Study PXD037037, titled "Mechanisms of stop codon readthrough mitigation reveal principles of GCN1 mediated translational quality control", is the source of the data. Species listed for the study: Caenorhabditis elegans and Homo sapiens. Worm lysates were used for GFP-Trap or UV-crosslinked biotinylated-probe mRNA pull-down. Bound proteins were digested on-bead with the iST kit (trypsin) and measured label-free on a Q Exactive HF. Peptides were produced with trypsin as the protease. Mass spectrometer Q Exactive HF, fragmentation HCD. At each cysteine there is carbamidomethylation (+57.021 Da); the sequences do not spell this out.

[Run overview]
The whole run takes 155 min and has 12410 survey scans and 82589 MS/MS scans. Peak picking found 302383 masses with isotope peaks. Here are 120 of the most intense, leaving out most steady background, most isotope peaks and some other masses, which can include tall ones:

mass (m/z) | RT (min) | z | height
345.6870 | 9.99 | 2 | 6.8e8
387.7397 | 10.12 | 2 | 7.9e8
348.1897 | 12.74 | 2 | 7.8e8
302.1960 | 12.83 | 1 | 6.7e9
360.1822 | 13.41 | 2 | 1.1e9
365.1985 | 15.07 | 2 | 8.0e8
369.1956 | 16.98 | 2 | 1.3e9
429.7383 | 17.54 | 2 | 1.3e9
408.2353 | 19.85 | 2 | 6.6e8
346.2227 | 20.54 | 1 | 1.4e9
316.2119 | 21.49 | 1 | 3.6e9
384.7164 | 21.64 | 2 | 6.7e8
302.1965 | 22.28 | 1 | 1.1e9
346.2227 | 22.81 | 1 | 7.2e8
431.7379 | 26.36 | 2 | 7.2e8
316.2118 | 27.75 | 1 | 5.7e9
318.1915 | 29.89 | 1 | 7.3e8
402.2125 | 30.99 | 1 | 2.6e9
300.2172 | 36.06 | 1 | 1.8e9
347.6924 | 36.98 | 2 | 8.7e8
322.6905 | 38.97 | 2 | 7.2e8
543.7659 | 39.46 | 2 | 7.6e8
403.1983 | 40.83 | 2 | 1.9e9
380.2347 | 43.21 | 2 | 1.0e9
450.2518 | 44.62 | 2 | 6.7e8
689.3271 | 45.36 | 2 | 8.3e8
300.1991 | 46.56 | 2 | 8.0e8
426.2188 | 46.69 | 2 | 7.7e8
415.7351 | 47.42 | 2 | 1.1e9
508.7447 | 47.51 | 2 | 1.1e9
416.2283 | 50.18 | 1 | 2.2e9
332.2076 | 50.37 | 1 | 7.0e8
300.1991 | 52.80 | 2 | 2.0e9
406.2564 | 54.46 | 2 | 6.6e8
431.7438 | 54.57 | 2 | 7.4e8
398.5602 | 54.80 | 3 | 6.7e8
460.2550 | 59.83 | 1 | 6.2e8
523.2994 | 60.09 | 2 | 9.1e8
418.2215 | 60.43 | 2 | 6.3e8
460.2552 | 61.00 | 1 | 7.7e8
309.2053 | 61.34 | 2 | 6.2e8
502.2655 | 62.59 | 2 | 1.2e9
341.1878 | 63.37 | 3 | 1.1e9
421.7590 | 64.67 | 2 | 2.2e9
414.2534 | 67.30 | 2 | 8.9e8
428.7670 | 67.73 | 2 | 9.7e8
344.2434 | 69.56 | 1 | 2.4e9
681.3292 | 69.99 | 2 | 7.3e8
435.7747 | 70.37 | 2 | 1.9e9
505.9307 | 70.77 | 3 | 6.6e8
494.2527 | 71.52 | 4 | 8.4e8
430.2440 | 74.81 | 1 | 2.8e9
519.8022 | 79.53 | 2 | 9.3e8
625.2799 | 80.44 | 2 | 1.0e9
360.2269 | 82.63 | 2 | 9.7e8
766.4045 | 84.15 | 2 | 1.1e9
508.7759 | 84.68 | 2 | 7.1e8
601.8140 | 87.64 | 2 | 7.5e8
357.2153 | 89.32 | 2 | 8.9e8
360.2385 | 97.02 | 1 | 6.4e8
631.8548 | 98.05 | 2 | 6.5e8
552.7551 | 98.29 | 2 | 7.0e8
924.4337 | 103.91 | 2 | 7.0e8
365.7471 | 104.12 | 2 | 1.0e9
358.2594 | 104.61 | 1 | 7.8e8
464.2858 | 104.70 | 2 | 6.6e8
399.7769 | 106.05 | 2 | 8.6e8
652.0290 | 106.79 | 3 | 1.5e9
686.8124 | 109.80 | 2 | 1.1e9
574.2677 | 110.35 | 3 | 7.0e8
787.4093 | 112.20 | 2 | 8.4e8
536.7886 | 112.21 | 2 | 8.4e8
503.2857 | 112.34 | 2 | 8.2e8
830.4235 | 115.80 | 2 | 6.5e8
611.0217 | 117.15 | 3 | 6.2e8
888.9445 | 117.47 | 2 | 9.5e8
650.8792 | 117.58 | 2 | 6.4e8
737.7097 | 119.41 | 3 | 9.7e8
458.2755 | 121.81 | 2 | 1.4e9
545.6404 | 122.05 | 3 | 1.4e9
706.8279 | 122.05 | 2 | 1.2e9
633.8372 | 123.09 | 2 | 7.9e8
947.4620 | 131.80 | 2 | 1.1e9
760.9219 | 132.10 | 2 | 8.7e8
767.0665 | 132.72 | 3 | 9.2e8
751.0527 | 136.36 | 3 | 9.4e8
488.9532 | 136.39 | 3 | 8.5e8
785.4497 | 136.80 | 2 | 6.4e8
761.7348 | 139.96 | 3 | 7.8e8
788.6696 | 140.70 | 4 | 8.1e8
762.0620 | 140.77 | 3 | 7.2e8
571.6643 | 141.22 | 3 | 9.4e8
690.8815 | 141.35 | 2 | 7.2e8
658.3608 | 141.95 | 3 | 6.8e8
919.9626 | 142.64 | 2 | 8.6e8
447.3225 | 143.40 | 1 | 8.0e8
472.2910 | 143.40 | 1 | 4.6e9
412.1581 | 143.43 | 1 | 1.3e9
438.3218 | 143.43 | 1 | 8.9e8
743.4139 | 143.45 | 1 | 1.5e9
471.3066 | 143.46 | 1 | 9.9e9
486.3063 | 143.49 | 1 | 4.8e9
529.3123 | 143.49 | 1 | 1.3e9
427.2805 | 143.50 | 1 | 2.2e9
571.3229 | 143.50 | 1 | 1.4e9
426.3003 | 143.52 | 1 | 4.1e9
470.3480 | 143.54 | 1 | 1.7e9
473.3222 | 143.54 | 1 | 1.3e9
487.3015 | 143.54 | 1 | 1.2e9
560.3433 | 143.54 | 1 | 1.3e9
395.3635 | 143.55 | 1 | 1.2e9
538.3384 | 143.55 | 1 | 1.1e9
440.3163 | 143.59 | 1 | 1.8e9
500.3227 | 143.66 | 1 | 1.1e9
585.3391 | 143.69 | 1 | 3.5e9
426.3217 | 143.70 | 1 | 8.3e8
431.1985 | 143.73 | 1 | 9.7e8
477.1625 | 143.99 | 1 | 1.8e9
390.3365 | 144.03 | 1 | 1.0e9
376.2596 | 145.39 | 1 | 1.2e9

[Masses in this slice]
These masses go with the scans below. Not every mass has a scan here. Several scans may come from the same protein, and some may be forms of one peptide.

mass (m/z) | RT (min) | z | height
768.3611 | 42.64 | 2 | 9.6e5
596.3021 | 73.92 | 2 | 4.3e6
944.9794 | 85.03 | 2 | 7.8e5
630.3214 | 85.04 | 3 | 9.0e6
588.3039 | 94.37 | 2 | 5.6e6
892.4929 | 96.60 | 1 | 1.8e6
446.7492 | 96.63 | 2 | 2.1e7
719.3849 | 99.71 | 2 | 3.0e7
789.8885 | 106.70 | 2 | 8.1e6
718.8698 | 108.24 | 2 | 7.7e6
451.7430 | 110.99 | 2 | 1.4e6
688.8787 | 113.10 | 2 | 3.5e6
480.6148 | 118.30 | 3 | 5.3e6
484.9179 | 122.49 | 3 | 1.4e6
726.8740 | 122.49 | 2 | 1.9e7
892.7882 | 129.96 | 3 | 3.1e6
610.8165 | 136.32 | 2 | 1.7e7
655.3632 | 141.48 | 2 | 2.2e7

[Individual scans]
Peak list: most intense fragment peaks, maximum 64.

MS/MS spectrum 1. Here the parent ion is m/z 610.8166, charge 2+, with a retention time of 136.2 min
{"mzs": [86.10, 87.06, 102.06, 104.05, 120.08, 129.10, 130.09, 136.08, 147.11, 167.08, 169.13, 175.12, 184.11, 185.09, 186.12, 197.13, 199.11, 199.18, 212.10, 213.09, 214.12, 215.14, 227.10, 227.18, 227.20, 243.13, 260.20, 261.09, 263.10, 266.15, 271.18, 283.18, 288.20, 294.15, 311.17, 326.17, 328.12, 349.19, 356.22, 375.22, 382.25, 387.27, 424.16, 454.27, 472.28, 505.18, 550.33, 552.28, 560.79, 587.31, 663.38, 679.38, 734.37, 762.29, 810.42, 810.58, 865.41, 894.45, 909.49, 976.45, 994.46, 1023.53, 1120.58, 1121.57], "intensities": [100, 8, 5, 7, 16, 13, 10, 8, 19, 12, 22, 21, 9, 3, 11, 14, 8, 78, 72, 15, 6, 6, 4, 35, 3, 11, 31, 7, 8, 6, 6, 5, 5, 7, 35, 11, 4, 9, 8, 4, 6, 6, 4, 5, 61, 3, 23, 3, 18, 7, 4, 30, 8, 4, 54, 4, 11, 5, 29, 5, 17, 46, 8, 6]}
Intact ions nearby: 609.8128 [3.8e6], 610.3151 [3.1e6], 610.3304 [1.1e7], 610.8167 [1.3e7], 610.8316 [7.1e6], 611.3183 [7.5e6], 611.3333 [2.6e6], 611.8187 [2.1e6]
Match: ILEMFDPDLK
Certainty: high, 99%
From: CUB_2 domain-containing protein (CELE_Y46D2A.2, Q9N4X1)
Assigned peaks: 86.10 imm. L/I, 102.06 imm. E, 104.05 imm. M, 120.08 imm. F, 129.10 y1-H2O, 130.09 y1-NH3, 147.11 y1, 185.09 int DP-CO, 199.18 a2, 213.09 int DP, 215.14 int LE-CO, 227.18 b2, 243.13 int LE, 260.20 y2, 261.09 int EM, 263.10 int FD, 326.17 int PDL, 328.12 int DPD, 356.22 b3, 375.22 y3, 454.27 y4-H2O, 472.28 y4, 587.31 y5, 734.37 y6, 865.41 y7, 976.45 y8-H2O, 994.46 y8
Likely also present: VPNVMEYVIR, charge 2, m/z 610.33; its peaks: 175.12 y1, 197.13 b2, 288.20 y2, 311.17 b3, 387.27 y3, 550.33 y4, 679.38 y5, 810.42 y6, 909.49 y7, 1023.53 y8, 1120.58 y9

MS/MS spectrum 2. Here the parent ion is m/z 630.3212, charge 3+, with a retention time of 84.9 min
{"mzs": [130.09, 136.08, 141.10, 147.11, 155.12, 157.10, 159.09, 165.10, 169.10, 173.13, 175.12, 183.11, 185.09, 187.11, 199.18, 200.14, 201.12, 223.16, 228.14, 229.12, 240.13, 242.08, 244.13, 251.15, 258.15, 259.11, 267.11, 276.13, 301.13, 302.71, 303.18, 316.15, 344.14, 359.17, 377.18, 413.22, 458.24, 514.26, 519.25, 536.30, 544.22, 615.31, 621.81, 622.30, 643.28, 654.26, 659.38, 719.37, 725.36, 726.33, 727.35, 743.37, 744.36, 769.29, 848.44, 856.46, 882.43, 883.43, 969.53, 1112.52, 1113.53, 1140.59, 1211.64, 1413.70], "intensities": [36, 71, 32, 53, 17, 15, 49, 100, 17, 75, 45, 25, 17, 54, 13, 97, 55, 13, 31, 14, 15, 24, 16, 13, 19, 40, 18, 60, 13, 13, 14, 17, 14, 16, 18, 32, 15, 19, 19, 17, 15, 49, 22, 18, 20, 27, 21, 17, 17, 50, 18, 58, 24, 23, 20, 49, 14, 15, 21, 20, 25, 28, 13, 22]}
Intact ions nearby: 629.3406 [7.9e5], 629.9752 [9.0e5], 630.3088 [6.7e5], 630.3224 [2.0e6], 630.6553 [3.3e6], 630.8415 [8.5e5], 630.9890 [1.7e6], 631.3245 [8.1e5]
Match: FQTVDSAGNLIQTTHEK
Certainty: high, 99%
From: CUB-like domain-containing protein (mbug-1, G5EC22)
Assigned peaks: 130.09 y1-NH3, 147.11 y1, 258.15 y2-H2O, 259.11 b2-NH3, 276.13 b2, 316.15 int TVD, 359.17 b3-H2O, 377.18 b3, 413.22 y3, 458.24 b4-H2O, 514.26 y4, 615.31 y5, 725.36 y6-H2O, 726.33 y6-NH3, 743.37 y6, 856.46 y7, 969.53 y8, 1140.59 y10, 1211.64 y11, 1413.70 y13

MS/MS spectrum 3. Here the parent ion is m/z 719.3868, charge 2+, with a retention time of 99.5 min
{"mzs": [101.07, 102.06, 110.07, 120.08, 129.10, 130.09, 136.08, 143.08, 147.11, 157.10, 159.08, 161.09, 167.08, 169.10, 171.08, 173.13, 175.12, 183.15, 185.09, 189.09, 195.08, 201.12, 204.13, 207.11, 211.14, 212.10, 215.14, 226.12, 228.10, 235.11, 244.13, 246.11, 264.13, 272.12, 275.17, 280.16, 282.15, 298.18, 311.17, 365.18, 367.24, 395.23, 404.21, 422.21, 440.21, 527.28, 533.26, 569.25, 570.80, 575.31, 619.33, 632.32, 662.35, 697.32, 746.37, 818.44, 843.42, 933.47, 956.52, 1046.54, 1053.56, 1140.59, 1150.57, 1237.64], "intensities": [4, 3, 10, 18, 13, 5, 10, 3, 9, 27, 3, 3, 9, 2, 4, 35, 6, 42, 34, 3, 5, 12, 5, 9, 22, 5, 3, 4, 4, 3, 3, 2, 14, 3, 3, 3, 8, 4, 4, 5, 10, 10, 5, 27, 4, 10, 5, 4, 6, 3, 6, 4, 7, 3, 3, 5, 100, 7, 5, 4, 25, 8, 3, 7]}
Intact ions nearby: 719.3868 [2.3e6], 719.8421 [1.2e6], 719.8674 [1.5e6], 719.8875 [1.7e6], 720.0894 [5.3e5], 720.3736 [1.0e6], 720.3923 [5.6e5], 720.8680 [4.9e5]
Match: SIPSPIPNVEEGAK
Certainty: high, 99%
From: CUB_2 domain-containing protein (CELE_Y46D2A.2, Q9N4X1)
Assigned peaks: 102.06 imm. E, 129.10 y1-H2O, 130.09 y1-NH3, 147.11 y1, 157.10 int PS-CO, 167.08 int PS-H2O, 173.13 a2, 183.15 int IP-CO, 185.09 int PS, 201.12 b2, 211.14 int IP, 212.10 int PN, 264.13 int PSP-H2O, 275.17 y3, 280.16 b3-H2O, 282.15 int PSP, 298.18 b3, 311.17 int PNV, 395.23 int IPSP, 404.21 y4, 422.21 y8++, 440.21 int PNVE, 527.28 y10++, 533.26 y5, 569.25 int PNVEE, 570.80 y11++, 619.33 y12++, 632.32 y6, 746.37 y7, 843.42 y8, 956.52 y9, 1053.56 y10, 1140.59 y11, 1237.64 y12

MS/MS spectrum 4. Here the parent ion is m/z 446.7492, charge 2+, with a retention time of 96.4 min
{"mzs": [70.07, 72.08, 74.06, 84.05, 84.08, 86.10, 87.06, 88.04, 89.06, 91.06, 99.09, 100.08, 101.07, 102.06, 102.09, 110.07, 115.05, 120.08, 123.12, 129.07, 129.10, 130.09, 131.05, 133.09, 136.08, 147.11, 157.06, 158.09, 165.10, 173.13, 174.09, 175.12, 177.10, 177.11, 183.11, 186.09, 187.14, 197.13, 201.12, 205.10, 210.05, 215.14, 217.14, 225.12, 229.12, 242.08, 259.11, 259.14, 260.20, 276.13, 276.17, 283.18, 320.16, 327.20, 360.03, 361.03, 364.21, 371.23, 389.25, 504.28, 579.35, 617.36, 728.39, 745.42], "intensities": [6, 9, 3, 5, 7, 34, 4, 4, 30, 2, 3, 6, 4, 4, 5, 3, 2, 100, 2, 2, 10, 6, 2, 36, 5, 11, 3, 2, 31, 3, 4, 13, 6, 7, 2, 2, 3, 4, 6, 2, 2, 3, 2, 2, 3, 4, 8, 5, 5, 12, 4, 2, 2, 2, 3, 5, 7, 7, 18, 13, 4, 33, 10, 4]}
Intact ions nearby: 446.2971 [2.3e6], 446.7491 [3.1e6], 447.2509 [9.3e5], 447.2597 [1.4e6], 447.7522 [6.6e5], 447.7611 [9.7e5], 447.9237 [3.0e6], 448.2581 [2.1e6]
Match: FQLDLTR
Certainty: fairly high, 95%
From: CUB_2 domain-containing protein (CELE_Y46D2A.2, Q9N4X1)
Assigned peaks: 74.06 imm. T, 84.05 imm. Q-NH3, 86.10 imm. L/I, 88.04 imm. D, 101.07 imm. Q, 120.08 imm. F, 158.09 y1-NH3, 175.12 y1, 187.14 int LT-CO, 197.13 int LT-H2O, 201.12 int LD-CO, 215.14 int LT, 229.12 int LD, 259.11 b2-NH3, 259.14 y2-NH3, 276.13 b2, 276.17 y2, 364.21 y6-H2O++, 389.25 y3, 504.28 y4, 617.36 y5, 728.39 y6-NH3, 745.42 y6

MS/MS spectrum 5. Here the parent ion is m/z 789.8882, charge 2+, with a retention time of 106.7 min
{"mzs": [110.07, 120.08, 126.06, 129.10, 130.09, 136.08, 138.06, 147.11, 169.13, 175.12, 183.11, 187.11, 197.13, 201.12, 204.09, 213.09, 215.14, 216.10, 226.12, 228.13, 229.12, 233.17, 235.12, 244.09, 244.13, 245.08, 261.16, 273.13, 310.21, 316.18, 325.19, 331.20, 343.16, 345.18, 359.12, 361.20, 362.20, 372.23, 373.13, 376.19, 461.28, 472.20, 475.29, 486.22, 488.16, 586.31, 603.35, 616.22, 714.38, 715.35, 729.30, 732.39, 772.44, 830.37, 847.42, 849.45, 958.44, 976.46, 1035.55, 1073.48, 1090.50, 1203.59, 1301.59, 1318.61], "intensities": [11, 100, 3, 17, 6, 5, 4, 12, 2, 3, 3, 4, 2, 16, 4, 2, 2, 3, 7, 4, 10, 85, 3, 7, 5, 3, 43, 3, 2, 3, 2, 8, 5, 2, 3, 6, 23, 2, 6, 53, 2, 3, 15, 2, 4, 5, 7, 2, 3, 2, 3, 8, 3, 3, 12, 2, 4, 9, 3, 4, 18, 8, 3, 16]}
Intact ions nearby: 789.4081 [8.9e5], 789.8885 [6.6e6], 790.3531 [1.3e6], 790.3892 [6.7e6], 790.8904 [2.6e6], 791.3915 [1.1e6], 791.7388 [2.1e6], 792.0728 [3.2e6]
Match: FLDLNEDEQLTNK
Certainty: high, 99%
From: peptidylprolyl isomerase (fkb-7, O61826)
Assigned peaks: 120.08 imm. F, 129.10 y1-H2O, 130.09 y1-NH3, 147.11 y1, 197.13 int LT-H2O, 201.12 int LD-CO, 215.14 int LT, 216.10 int TN, 228.13 int LN, 229.12 int LD, 233.17 a2, 244.09 int NE, 244.13 y2-NH3, 245.08 int ED, 261.16 b2, 343.16 int DLN, 345.18 y3-NH3, 359.12 int NED, 362.20 y3, 373.13 int DEQ, 376.19 b3, 472.20 int DLNE, 475.29 y4, 486.22 int DEQL, 488.16 int NEDE, 603.35 y5, 714.38 y6-H2O, 732.39 y6, 847.42 y7, 976.46 y8, 1073.48 y9-NH3, 1090.50 y9, 1203.59 y10, 1301.59 b11-NH3, 1318.61 b11

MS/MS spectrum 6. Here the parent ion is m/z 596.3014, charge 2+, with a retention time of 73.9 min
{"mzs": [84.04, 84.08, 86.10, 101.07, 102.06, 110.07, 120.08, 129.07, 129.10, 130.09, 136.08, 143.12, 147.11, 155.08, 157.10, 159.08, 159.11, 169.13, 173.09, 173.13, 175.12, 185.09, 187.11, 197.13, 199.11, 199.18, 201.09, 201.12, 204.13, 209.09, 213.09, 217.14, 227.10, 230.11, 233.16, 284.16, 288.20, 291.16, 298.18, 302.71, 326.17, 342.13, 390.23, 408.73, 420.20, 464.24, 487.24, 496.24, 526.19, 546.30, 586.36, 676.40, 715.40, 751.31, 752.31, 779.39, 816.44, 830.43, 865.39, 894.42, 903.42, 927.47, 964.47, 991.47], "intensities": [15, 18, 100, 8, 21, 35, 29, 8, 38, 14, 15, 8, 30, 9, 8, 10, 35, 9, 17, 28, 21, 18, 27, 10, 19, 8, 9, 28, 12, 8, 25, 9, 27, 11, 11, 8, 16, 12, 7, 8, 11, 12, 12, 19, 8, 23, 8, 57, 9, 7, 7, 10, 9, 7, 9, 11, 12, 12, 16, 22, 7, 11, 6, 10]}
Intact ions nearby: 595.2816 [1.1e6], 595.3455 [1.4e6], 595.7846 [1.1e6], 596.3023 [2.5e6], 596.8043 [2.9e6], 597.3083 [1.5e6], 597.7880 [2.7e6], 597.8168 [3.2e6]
Match: LSPDELM[+15.9949]VSGK
Certainty: high, 99%
From: Transthyretin-like family protein (ttr-8, Q95Y93)
Assigned peaks: 84.04 imm. E-H2O, 84.08 imm. K-NH3, 86.10 imm. L/I, 102.06 imm. E, 129.10 y1-H2O, 130.09 y1-NH3, 147.11 y1, 173.13 a2, 187.11 y2-NH3, 201.12 b2, 204.13 y2, 291.16 y3, 298.18 b3, 342.13 int PDE, 390.23 y4, 464.24 y9-CH4SO++, 487.24 y9-H2O++, 496.24 y9++, 586.36 y6-CH4SO, 715.40 y7-CH4SO, 779.39 y7, 830.43 y8-CH4SO, 894.42 y8, 991.47 y9

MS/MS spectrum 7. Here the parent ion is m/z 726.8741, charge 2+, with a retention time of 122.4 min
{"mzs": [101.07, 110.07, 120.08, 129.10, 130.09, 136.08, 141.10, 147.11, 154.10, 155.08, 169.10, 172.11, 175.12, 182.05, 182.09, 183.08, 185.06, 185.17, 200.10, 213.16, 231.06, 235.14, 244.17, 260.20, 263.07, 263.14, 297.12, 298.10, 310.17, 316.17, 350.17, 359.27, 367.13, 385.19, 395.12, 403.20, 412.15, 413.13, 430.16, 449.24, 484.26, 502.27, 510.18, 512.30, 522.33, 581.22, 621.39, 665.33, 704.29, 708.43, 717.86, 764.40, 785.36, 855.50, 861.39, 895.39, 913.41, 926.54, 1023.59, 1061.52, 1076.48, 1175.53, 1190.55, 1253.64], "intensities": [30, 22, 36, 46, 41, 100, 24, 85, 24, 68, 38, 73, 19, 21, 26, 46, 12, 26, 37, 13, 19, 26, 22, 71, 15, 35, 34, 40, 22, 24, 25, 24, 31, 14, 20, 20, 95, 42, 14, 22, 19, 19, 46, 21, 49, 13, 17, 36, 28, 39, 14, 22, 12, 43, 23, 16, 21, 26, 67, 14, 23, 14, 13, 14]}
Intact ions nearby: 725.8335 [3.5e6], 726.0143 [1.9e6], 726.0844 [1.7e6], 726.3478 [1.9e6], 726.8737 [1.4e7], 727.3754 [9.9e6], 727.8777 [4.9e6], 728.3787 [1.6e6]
Match: QADDPAFSVYVIK
Certainty: high, 99%
From: CUB_2 domain-containing protein (CELE_Y46D2A.2, Q9N4X1)
Assigned peaks: 101.07 a1, 120.08 imm. F, 129.10 y1-H2O, 130.09 y1-NH3, 136.08 imm. Y, 141.10 int PA-CO, 147.11 y1, 169.10 int PA, 172.11 a2, 182.09 b2-H2O, 183.08 b2-NH3, 185.17 int VI-CO, 200.10 b2, 213.16 int VI, 231.06 int DD, 235.14 int VY-CO, 260.20 y2, 263.14 int VY, 297.12 b3-H2O, 298.10 b3-NH3, 316.17 int PAF, 350.17 int SVY, 359.27 y3, 403.20 int PAFS, 412.15 b4-H2O, 413.13 b4-NH3, 430.16 b4, 449.24 int SVYV, 502.27 int PAFSV, 510.18 b5-NH3, 512.30 y9++, 522.33 y4, 581.22 b6-NH3, 621.39 y5, 665.33 int PAFSVY, 708.43 y6, 717.86 precursor-H2O++, 855.50 y7, 913.41 b9-H2O, 926.54 y8, 1023.59 y9, 1076.48 b10-H2O, 1175.53 b11-H2O, 1253.64 y11

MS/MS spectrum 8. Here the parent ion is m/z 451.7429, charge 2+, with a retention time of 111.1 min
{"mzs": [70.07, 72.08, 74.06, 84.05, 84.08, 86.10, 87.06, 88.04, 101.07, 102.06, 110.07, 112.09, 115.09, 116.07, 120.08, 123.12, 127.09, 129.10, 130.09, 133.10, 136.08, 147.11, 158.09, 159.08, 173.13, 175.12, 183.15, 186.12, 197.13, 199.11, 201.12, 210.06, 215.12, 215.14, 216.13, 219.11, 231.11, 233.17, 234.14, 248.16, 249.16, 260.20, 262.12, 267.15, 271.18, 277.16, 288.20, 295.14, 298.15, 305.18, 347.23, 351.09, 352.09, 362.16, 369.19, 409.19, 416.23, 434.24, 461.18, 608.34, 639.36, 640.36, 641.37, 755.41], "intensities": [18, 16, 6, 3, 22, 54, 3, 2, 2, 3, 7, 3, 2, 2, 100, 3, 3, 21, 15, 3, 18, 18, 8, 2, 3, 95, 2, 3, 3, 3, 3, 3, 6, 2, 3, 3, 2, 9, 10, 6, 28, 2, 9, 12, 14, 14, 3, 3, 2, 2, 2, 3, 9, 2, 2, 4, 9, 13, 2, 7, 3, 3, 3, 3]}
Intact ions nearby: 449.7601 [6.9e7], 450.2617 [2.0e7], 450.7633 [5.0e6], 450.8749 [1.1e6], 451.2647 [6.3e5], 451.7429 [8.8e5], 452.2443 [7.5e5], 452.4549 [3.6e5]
Match: FFFNVTK
Certainty: fairly high, 95%
From: CABIT domain-containing protein (C35E7.6, O61770)
Assigned peaks: 72.08 imm. V, 74.06 imm. T, 84.08 imm. K-NH3, 87.06 imm. N, 120.08 imm. F, 129.10 y1-H2O, 130.09 y1-NH3, 147.11 y1, 248.16 y2, 267.15 a2, 295.14 b2, 347.23 y3, 409.19 int FFN, 608.34 y5, 755.41 y6

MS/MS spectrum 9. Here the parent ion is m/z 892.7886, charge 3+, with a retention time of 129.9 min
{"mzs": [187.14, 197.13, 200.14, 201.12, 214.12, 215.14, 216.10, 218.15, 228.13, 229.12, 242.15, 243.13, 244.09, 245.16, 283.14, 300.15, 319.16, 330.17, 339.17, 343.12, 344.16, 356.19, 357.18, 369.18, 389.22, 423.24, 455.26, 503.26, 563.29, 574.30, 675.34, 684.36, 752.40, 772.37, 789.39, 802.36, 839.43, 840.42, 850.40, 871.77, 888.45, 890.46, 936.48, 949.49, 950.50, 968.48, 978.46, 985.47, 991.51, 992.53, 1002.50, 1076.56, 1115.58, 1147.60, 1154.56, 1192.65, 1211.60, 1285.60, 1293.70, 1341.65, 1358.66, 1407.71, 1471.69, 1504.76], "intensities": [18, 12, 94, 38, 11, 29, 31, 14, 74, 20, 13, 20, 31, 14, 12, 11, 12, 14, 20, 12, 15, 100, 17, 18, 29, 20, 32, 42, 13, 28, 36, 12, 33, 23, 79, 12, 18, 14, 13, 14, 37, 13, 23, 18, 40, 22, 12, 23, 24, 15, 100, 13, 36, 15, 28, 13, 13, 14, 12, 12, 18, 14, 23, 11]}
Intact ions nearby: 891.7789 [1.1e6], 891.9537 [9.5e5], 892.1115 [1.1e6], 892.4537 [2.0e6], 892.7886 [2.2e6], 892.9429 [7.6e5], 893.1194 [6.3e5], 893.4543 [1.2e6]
Match: NIQVQTAGGSFTLDQINVNTANGNAK via the M+1 peak
Certainty: high, 99%
From: CUB_2 domain-containing protein (CELE_Y46D2A.2, Q9N4X1)
Assigned peaks: 187.14 int TL-CO, 197.13 int TL-H2O, 200.14 a2, 201.12 y2-NH3, 214.12 int NV, 215.14 int TL, 216.10 int NT, 218.15 y2, 228.13 b2, 229.12 int LD, 242.15 int IQ, 244.09 int DQ, 330.17 int TLD, 339.17 b3-NH3, 344.16 int TANG, 356.19 b3, 357.18 int LDQ, 389.22 y4, 455.26 b4, 503.26 y5, 574.30 y6, 675.34 y7, 684.36 b6, 772.37 y8-NH3, 789.39 y8, 888.45 y9, 985.47 y10-NH3, 1002.50 y10, 1115.58 y11, 1341.65 y13-NH3, 1358.66 y13

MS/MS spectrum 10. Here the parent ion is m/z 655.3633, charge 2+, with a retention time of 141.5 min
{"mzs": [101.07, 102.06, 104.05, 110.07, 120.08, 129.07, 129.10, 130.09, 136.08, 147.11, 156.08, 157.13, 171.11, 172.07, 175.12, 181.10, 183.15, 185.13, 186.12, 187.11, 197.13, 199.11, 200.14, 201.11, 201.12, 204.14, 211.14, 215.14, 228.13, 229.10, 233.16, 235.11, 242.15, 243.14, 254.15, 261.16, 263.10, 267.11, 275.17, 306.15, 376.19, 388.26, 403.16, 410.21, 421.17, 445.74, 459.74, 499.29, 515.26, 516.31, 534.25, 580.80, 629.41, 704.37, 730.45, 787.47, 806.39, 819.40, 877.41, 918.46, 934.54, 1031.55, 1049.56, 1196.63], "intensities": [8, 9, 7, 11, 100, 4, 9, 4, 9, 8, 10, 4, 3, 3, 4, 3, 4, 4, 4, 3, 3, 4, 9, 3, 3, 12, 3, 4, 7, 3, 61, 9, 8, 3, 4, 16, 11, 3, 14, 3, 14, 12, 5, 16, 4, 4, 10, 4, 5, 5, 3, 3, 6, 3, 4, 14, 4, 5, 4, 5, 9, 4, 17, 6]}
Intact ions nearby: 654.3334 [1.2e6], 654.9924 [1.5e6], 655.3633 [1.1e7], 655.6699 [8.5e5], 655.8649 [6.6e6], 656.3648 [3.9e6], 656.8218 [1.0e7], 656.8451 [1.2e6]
Match: IFDFGTLQLAGK
Certainty: high, 99%
From: Transthyretin-like family protein (ttr-8, Q95Y93)
Assigned peaks: 101.07 imm. Q, 120.08 imm. F, 129.07 int AG, 129.10 y1-H2O, 130.09 y1-NH3, 147.11 y1, 157.13 int LA-CO, 185.13 int LA, 186.12 y2-H2O, 187.11 y2-NH3, 197.13 int TL-H2O, 204.14 y2, 215.14 int TL, 233.16 a2, 235.11 int FD-CO, 242.15 int LQ, 261.16 b2, 263.10 int FD, 275.17 y3, 306.15 int FGT, 376.19 b3, 388.26 y4, 421.17 int DFGT, 499.29 y5-NH3, 516.31 y5, 730.45 y7, 787.47 y8, 934.54 y9, 1031.55 y10-H2O, 1049.56 y10, 1196.63 y11

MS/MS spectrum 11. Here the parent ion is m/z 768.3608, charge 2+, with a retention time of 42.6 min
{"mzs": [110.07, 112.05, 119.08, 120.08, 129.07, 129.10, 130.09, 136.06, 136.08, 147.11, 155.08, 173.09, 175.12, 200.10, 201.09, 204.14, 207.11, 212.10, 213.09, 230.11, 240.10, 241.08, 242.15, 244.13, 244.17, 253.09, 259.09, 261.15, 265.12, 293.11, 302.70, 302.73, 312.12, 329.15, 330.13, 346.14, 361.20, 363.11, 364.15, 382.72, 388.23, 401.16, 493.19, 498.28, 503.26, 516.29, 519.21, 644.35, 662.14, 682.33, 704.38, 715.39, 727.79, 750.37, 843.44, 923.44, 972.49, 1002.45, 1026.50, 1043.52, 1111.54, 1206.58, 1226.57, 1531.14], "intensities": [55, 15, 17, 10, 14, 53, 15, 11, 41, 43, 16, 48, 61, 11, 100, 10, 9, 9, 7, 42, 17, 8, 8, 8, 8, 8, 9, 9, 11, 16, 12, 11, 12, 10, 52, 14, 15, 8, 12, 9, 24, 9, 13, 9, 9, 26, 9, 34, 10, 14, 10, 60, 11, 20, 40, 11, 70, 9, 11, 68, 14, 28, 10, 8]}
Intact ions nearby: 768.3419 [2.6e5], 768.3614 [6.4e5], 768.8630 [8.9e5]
Match: AEEYAEQAQQNVR
Certainty: high, 99%
From: Putative syntaxin-4 (syx-4, P91409)
Assigned peaks: 136.08 imm. Y, 173.09 a2, 175.12 y1, 200.10 int QA, 201.09 b2, 241.08 int EE-H2O, 259.09 int EE, 265.12 int EY-CO, 293.11 int EY, 312.12 b3-H2O, 329.15 int AEQ, 330.13 b3, 346.14 int EYA-H2O, 364.15 int EYA, 388.23 y3, 493.19 b4, 498.28 y4-H2O, 516.29 y4, 644.35 y5, 715.39 y6, 843.44 y7, 972.49 y8, 1026.50 y9-NH3, 1043.52 y9, 1206.58 y10

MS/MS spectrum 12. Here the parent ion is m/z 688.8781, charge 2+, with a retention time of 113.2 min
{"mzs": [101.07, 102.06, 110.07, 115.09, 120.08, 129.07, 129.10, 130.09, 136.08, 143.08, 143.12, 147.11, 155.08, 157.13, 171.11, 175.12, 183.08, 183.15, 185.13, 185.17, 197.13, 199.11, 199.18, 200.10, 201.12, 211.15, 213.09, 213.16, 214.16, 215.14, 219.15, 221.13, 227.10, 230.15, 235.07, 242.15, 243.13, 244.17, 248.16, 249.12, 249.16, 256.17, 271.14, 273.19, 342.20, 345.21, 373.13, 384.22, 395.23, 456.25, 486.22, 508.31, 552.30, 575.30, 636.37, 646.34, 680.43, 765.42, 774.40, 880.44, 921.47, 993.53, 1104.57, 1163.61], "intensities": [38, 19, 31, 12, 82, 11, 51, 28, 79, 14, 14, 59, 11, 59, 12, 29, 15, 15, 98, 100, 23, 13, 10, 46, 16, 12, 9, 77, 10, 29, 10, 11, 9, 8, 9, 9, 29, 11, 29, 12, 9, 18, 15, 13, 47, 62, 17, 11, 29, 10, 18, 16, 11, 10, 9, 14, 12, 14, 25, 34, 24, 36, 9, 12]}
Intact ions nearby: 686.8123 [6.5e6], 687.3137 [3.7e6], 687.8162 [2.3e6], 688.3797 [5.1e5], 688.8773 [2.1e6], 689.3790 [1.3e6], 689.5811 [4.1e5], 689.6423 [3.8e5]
Match: LAAQIDEQLFTK
Certainty: high, 99%
From: NAD(P)H-hydrate epimerase (Y18D10A.3, Q9XW15)
Assigned peaks: 101.07 imm. Q, 102.06 imm. E, 120.08 imm. F, 129.10 y1-H2O, 130.09 y1-NH3, 147.11 y1, 157.13 a2, 185.13 b2, 230.15 y2-H2O, 248.16 y2, 256.17 b3, 271.14 int AAQ, 373.13 int DEQ, 384.22 b4, 395.23 y3, 486.22 int QIDE, 508.31 y4, 552.30 y9-H2O++, 636.37 y5, 765.42 y6, 880.44 y7, 993.53 y8, 1104.57 y9-NH3

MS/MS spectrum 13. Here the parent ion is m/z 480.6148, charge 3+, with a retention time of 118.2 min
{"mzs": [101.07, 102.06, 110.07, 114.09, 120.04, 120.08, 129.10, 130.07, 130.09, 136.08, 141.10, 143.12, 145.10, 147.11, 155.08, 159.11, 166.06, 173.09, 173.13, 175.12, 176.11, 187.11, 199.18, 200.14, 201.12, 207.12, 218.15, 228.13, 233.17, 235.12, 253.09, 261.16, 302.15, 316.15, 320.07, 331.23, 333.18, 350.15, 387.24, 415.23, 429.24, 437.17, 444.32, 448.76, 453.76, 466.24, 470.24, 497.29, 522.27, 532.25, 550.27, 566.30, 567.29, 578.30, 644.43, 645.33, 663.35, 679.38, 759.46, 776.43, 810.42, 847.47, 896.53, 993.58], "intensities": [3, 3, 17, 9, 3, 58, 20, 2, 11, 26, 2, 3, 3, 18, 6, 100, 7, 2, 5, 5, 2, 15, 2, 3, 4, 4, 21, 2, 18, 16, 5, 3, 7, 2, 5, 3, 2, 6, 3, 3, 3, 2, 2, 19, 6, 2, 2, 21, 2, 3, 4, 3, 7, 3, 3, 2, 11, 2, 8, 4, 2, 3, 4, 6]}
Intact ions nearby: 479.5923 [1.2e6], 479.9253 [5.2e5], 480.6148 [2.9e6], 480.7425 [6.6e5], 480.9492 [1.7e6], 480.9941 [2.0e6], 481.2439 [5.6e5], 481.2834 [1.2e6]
Match: SVFLPHDSILIAK
Certainty: high, 99%
From: CABIT domain-containing protein (C35E7.6, O61770)
Assigned peaks: 110.07 imm. H, 120.08 imm. F, 129.10 y1-H2O, 130.09 y1-NH3, 147.11 y1, 159.11 a2, 187.11 b2, 200.14 y2-H2O, 201.12 y2-NH3, 207.12 int PH-CO, 218.15 y2, 233.17 int FL-CO, 235.12 int PH, 253.09 int HD, 261.16 int FL, 316.15 int DSI, 331.23 y3, 350.15 int PHD, 429.24 int DSIL, 444.32 y4, 448.76 y8++, 497.29 y9++, 550.27 int PHDSI, 644.43 y6, 663.35 int PHDSIL, 759.46 y7, 896.53 y8, 993.58 y9
Likely also present: YPGFLYFTAGVHPHDAK, charge 4, m/z 480.74; its peaks: 333.18 y3, 470.24 y4, 567.29 y5, 578.30 b5

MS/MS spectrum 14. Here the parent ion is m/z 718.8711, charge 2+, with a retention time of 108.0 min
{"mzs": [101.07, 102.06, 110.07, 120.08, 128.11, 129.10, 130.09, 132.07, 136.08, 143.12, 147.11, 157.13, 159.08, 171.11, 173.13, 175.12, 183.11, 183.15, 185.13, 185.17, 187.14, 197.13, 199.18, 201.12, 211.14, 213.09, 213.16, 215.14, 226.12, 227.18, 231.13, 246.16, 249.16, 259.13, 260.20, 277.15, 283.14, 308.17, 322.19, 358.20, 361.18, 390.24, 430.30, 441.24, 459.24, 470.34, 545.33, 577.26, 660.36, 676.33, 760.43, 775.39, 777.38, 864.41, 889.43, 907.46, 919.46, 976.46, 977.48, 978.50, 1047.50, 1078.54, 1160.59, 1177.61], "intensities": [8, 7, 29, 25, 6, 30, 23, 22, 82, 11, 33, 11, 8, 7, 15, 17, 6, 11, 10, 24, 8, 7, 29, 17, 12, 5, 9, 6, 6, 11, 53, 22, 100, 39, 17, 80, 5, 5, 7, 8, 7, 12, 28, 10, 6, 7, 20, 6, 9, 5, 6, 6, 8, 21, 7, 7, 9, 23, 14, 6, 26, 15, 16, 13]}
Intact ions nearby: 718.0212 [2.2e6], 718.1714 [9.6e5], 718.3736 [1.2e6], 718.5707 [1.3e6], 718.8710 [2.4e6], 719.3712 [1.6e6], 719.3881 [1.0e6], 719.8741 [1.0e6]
Match: LYLASNDDN[+0.9840]GLLK
Certainty: high, 99%
From: CUB_2 domain-containing protein (CELE_Y46D2A.2, Q9N4X1)
Assigned peaks: 129.10 y1-H2O, 130.09 y1-NH3, 136.08 imm. Y, 143.12 int GL-CO, 147.11 y1, 157.13 int LA-CO, 159.08 int AS, 171.11 int GL, 185.13 int LA, 199.18 int LL-CO, 227.18 int LL, 249.16 a2, 260.20 y2, 277.15 b2, 390.24 b3, 430.30 y4, 545.33 y5, 660.36 y6, 775.39 y7, 777.38 b7, 889.43 y8, 976.46 y9, 1047.50 y10, 1160.59 y11

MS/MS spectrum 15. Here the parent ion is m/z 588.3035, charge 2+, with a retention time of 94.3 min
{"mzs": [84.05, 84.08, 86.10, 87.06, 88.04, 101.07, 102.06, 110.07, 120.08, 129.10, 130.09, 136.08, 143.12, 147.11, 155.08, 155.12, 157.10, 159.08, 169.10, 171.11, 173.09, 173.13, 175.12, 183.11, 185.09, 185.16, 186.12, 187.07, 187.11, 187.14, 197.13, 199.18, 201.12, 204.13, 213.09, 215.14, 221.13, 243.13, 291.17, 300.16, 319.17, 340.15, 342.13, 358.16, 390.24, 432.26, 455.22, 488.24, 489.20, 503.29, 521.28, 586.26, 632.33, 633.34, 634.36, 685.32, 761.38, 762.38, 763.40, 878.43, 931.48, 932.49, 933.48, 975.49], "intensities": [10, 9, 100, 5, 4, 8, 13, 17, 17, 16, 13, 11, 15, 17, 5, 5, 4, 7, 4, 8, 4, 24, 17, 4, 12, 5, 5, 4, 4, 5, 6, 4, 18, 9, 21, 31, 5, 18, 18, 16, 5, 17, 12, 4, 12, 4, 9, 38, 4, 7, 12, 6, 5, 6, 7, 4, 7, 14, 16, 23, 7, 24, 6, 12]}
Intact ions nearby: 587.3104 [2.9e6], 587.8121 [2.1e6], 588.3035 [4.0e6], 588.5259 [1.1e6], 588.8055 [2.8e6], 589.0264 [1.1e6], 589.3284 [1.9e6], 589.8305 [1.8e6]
Compared with scan 6, this peptide measures about 16.00 Da lighter. The peaks in common include that scan's b2, y1, y2, y3 and y4. Moved by the same mass, divided by the ion's charge: scan 6's y7 to 763.40, y8 to 878.43, y9 to 975.49, y9++ to 488.24.
Match: LSPDELMVSGK
Certainty: high, 99%
From: Transthyretin-like family protein (ttr-8, Q95Y93)
Assigned peaks: 84.05 imm. E-H2O, 84.08 imm. K-NH3, 86.10 imm. L/I, 88.04 imm. D, 102.06 imm. E, 129.10 y1-H2O, 130.09 y1-NH3, 147.11 y1, 157.10 int SP-CO, 173.13 a2, 183.11 b2-H2O, 185.09 int SP, 186.12 y2-H2O, 187.11 y2-NH3, 201.12 b2, 204.13 y2, 213.09 int PD, 215.14 int EL-CO, 243.13 int EL, 291.17 y3, 340.15 int DEL-H2O, 342.13 int PDE, 358.16 int DEL, 390.24 y4, 455.22 int PDEL, 488.24 y9++, 489.20 int DELM, 521.28 y5, 586.26 int PDELM, 634.36 y6, 685.32 int PDELMV, 763.40 y7, 878.43 y8, 975.49 y9

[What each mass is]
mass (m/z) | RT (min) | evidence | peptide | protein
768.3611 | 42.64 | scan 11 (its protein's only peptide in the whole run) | AEEYAEQAQQNVR | syx-4 (rests on one peptide)
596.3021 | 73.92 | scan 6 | LSPDELM[+15.9949]VSGK | ttr-8
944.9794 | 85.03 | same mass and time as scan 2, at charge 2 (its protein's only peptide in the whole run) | FQTVDSAGNLIQTTHEK | mbug-1 (rests on one peptide)
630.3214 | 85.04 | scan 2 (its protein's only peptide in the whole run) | FQTVDSAGNLIQTTHEK | mbug-1 (rests on one peptide)
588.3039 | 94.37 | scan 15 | LSPDELMVSGK | ttr-8
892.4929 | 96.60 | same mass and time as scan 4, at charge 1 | FQLDLTR | CUB_2 domain-containing protein (Q9N4X1)
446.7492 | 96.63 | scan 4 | FQLDLTR | CUB_2 domain-containing protein (Q9N4X1)
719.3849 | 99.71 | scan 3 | SIPSPIPNVEEGAK | CUB_2 domain-containing protein (Q9N4X1)
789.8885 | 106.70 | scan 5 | FLDLNEDEQLTNK | fkb-7
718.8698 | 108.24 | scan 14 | LYLASNDDN[+0.9840]GLLK | CUB_2 domain-containing protein (Q9N4X1)
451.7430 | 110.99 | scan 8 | FFFNVTK | C35E7.6
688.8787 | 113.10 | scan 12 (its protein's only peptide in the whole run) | LAAQIDEQLFTK | Y18D10A.3 (rests on one peptide)
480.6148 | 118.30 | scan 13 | SVFLPHDSILIAK | C35E7.6
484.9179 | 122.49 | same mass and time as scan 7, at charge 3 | QADDPAFSVYVIK | CUB_2 domain-containing protein (Q9N4X1)
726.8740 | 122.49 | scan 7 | QADDPAFSVYVIK | CUB_2 domain-containing protein (Q9N4X1)
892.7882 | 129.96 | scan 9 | NIQVQTAGGSFTLDQINVNTANGNAK via the M+1 peak | CUB_2 domain-containing protein (Q9N4X1)
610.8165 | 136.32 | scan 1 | ILEMFDPDLK | CUB_2 domain-containing protein (Q9N4X1)
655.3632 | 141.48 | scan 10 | IFDFGTLQLAGK | ttr-8

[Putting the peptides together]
- Scans 1, 3, 4, 7, 9 and 14: 6 peptides of CUB_2 domain-containing protein (CELE_Y46D2A.2, Q9N4X1). These scans cover residues 27-79, 112-124, 198-207 and 275-281 of its 391 residues.
- Scans 6, 10 and 15: 2 peptides of Transthyretin-like family protein (ttr-8, Q95Y93). These scans cover residues 49-59 and 117-128 of its 138 residues.
- Scans 8 and 13: 2 peptides of CABIT domain-containing protein (C35E7.6, O61770). These scans cover residues 30-36 and 193-205 of its 400 residues.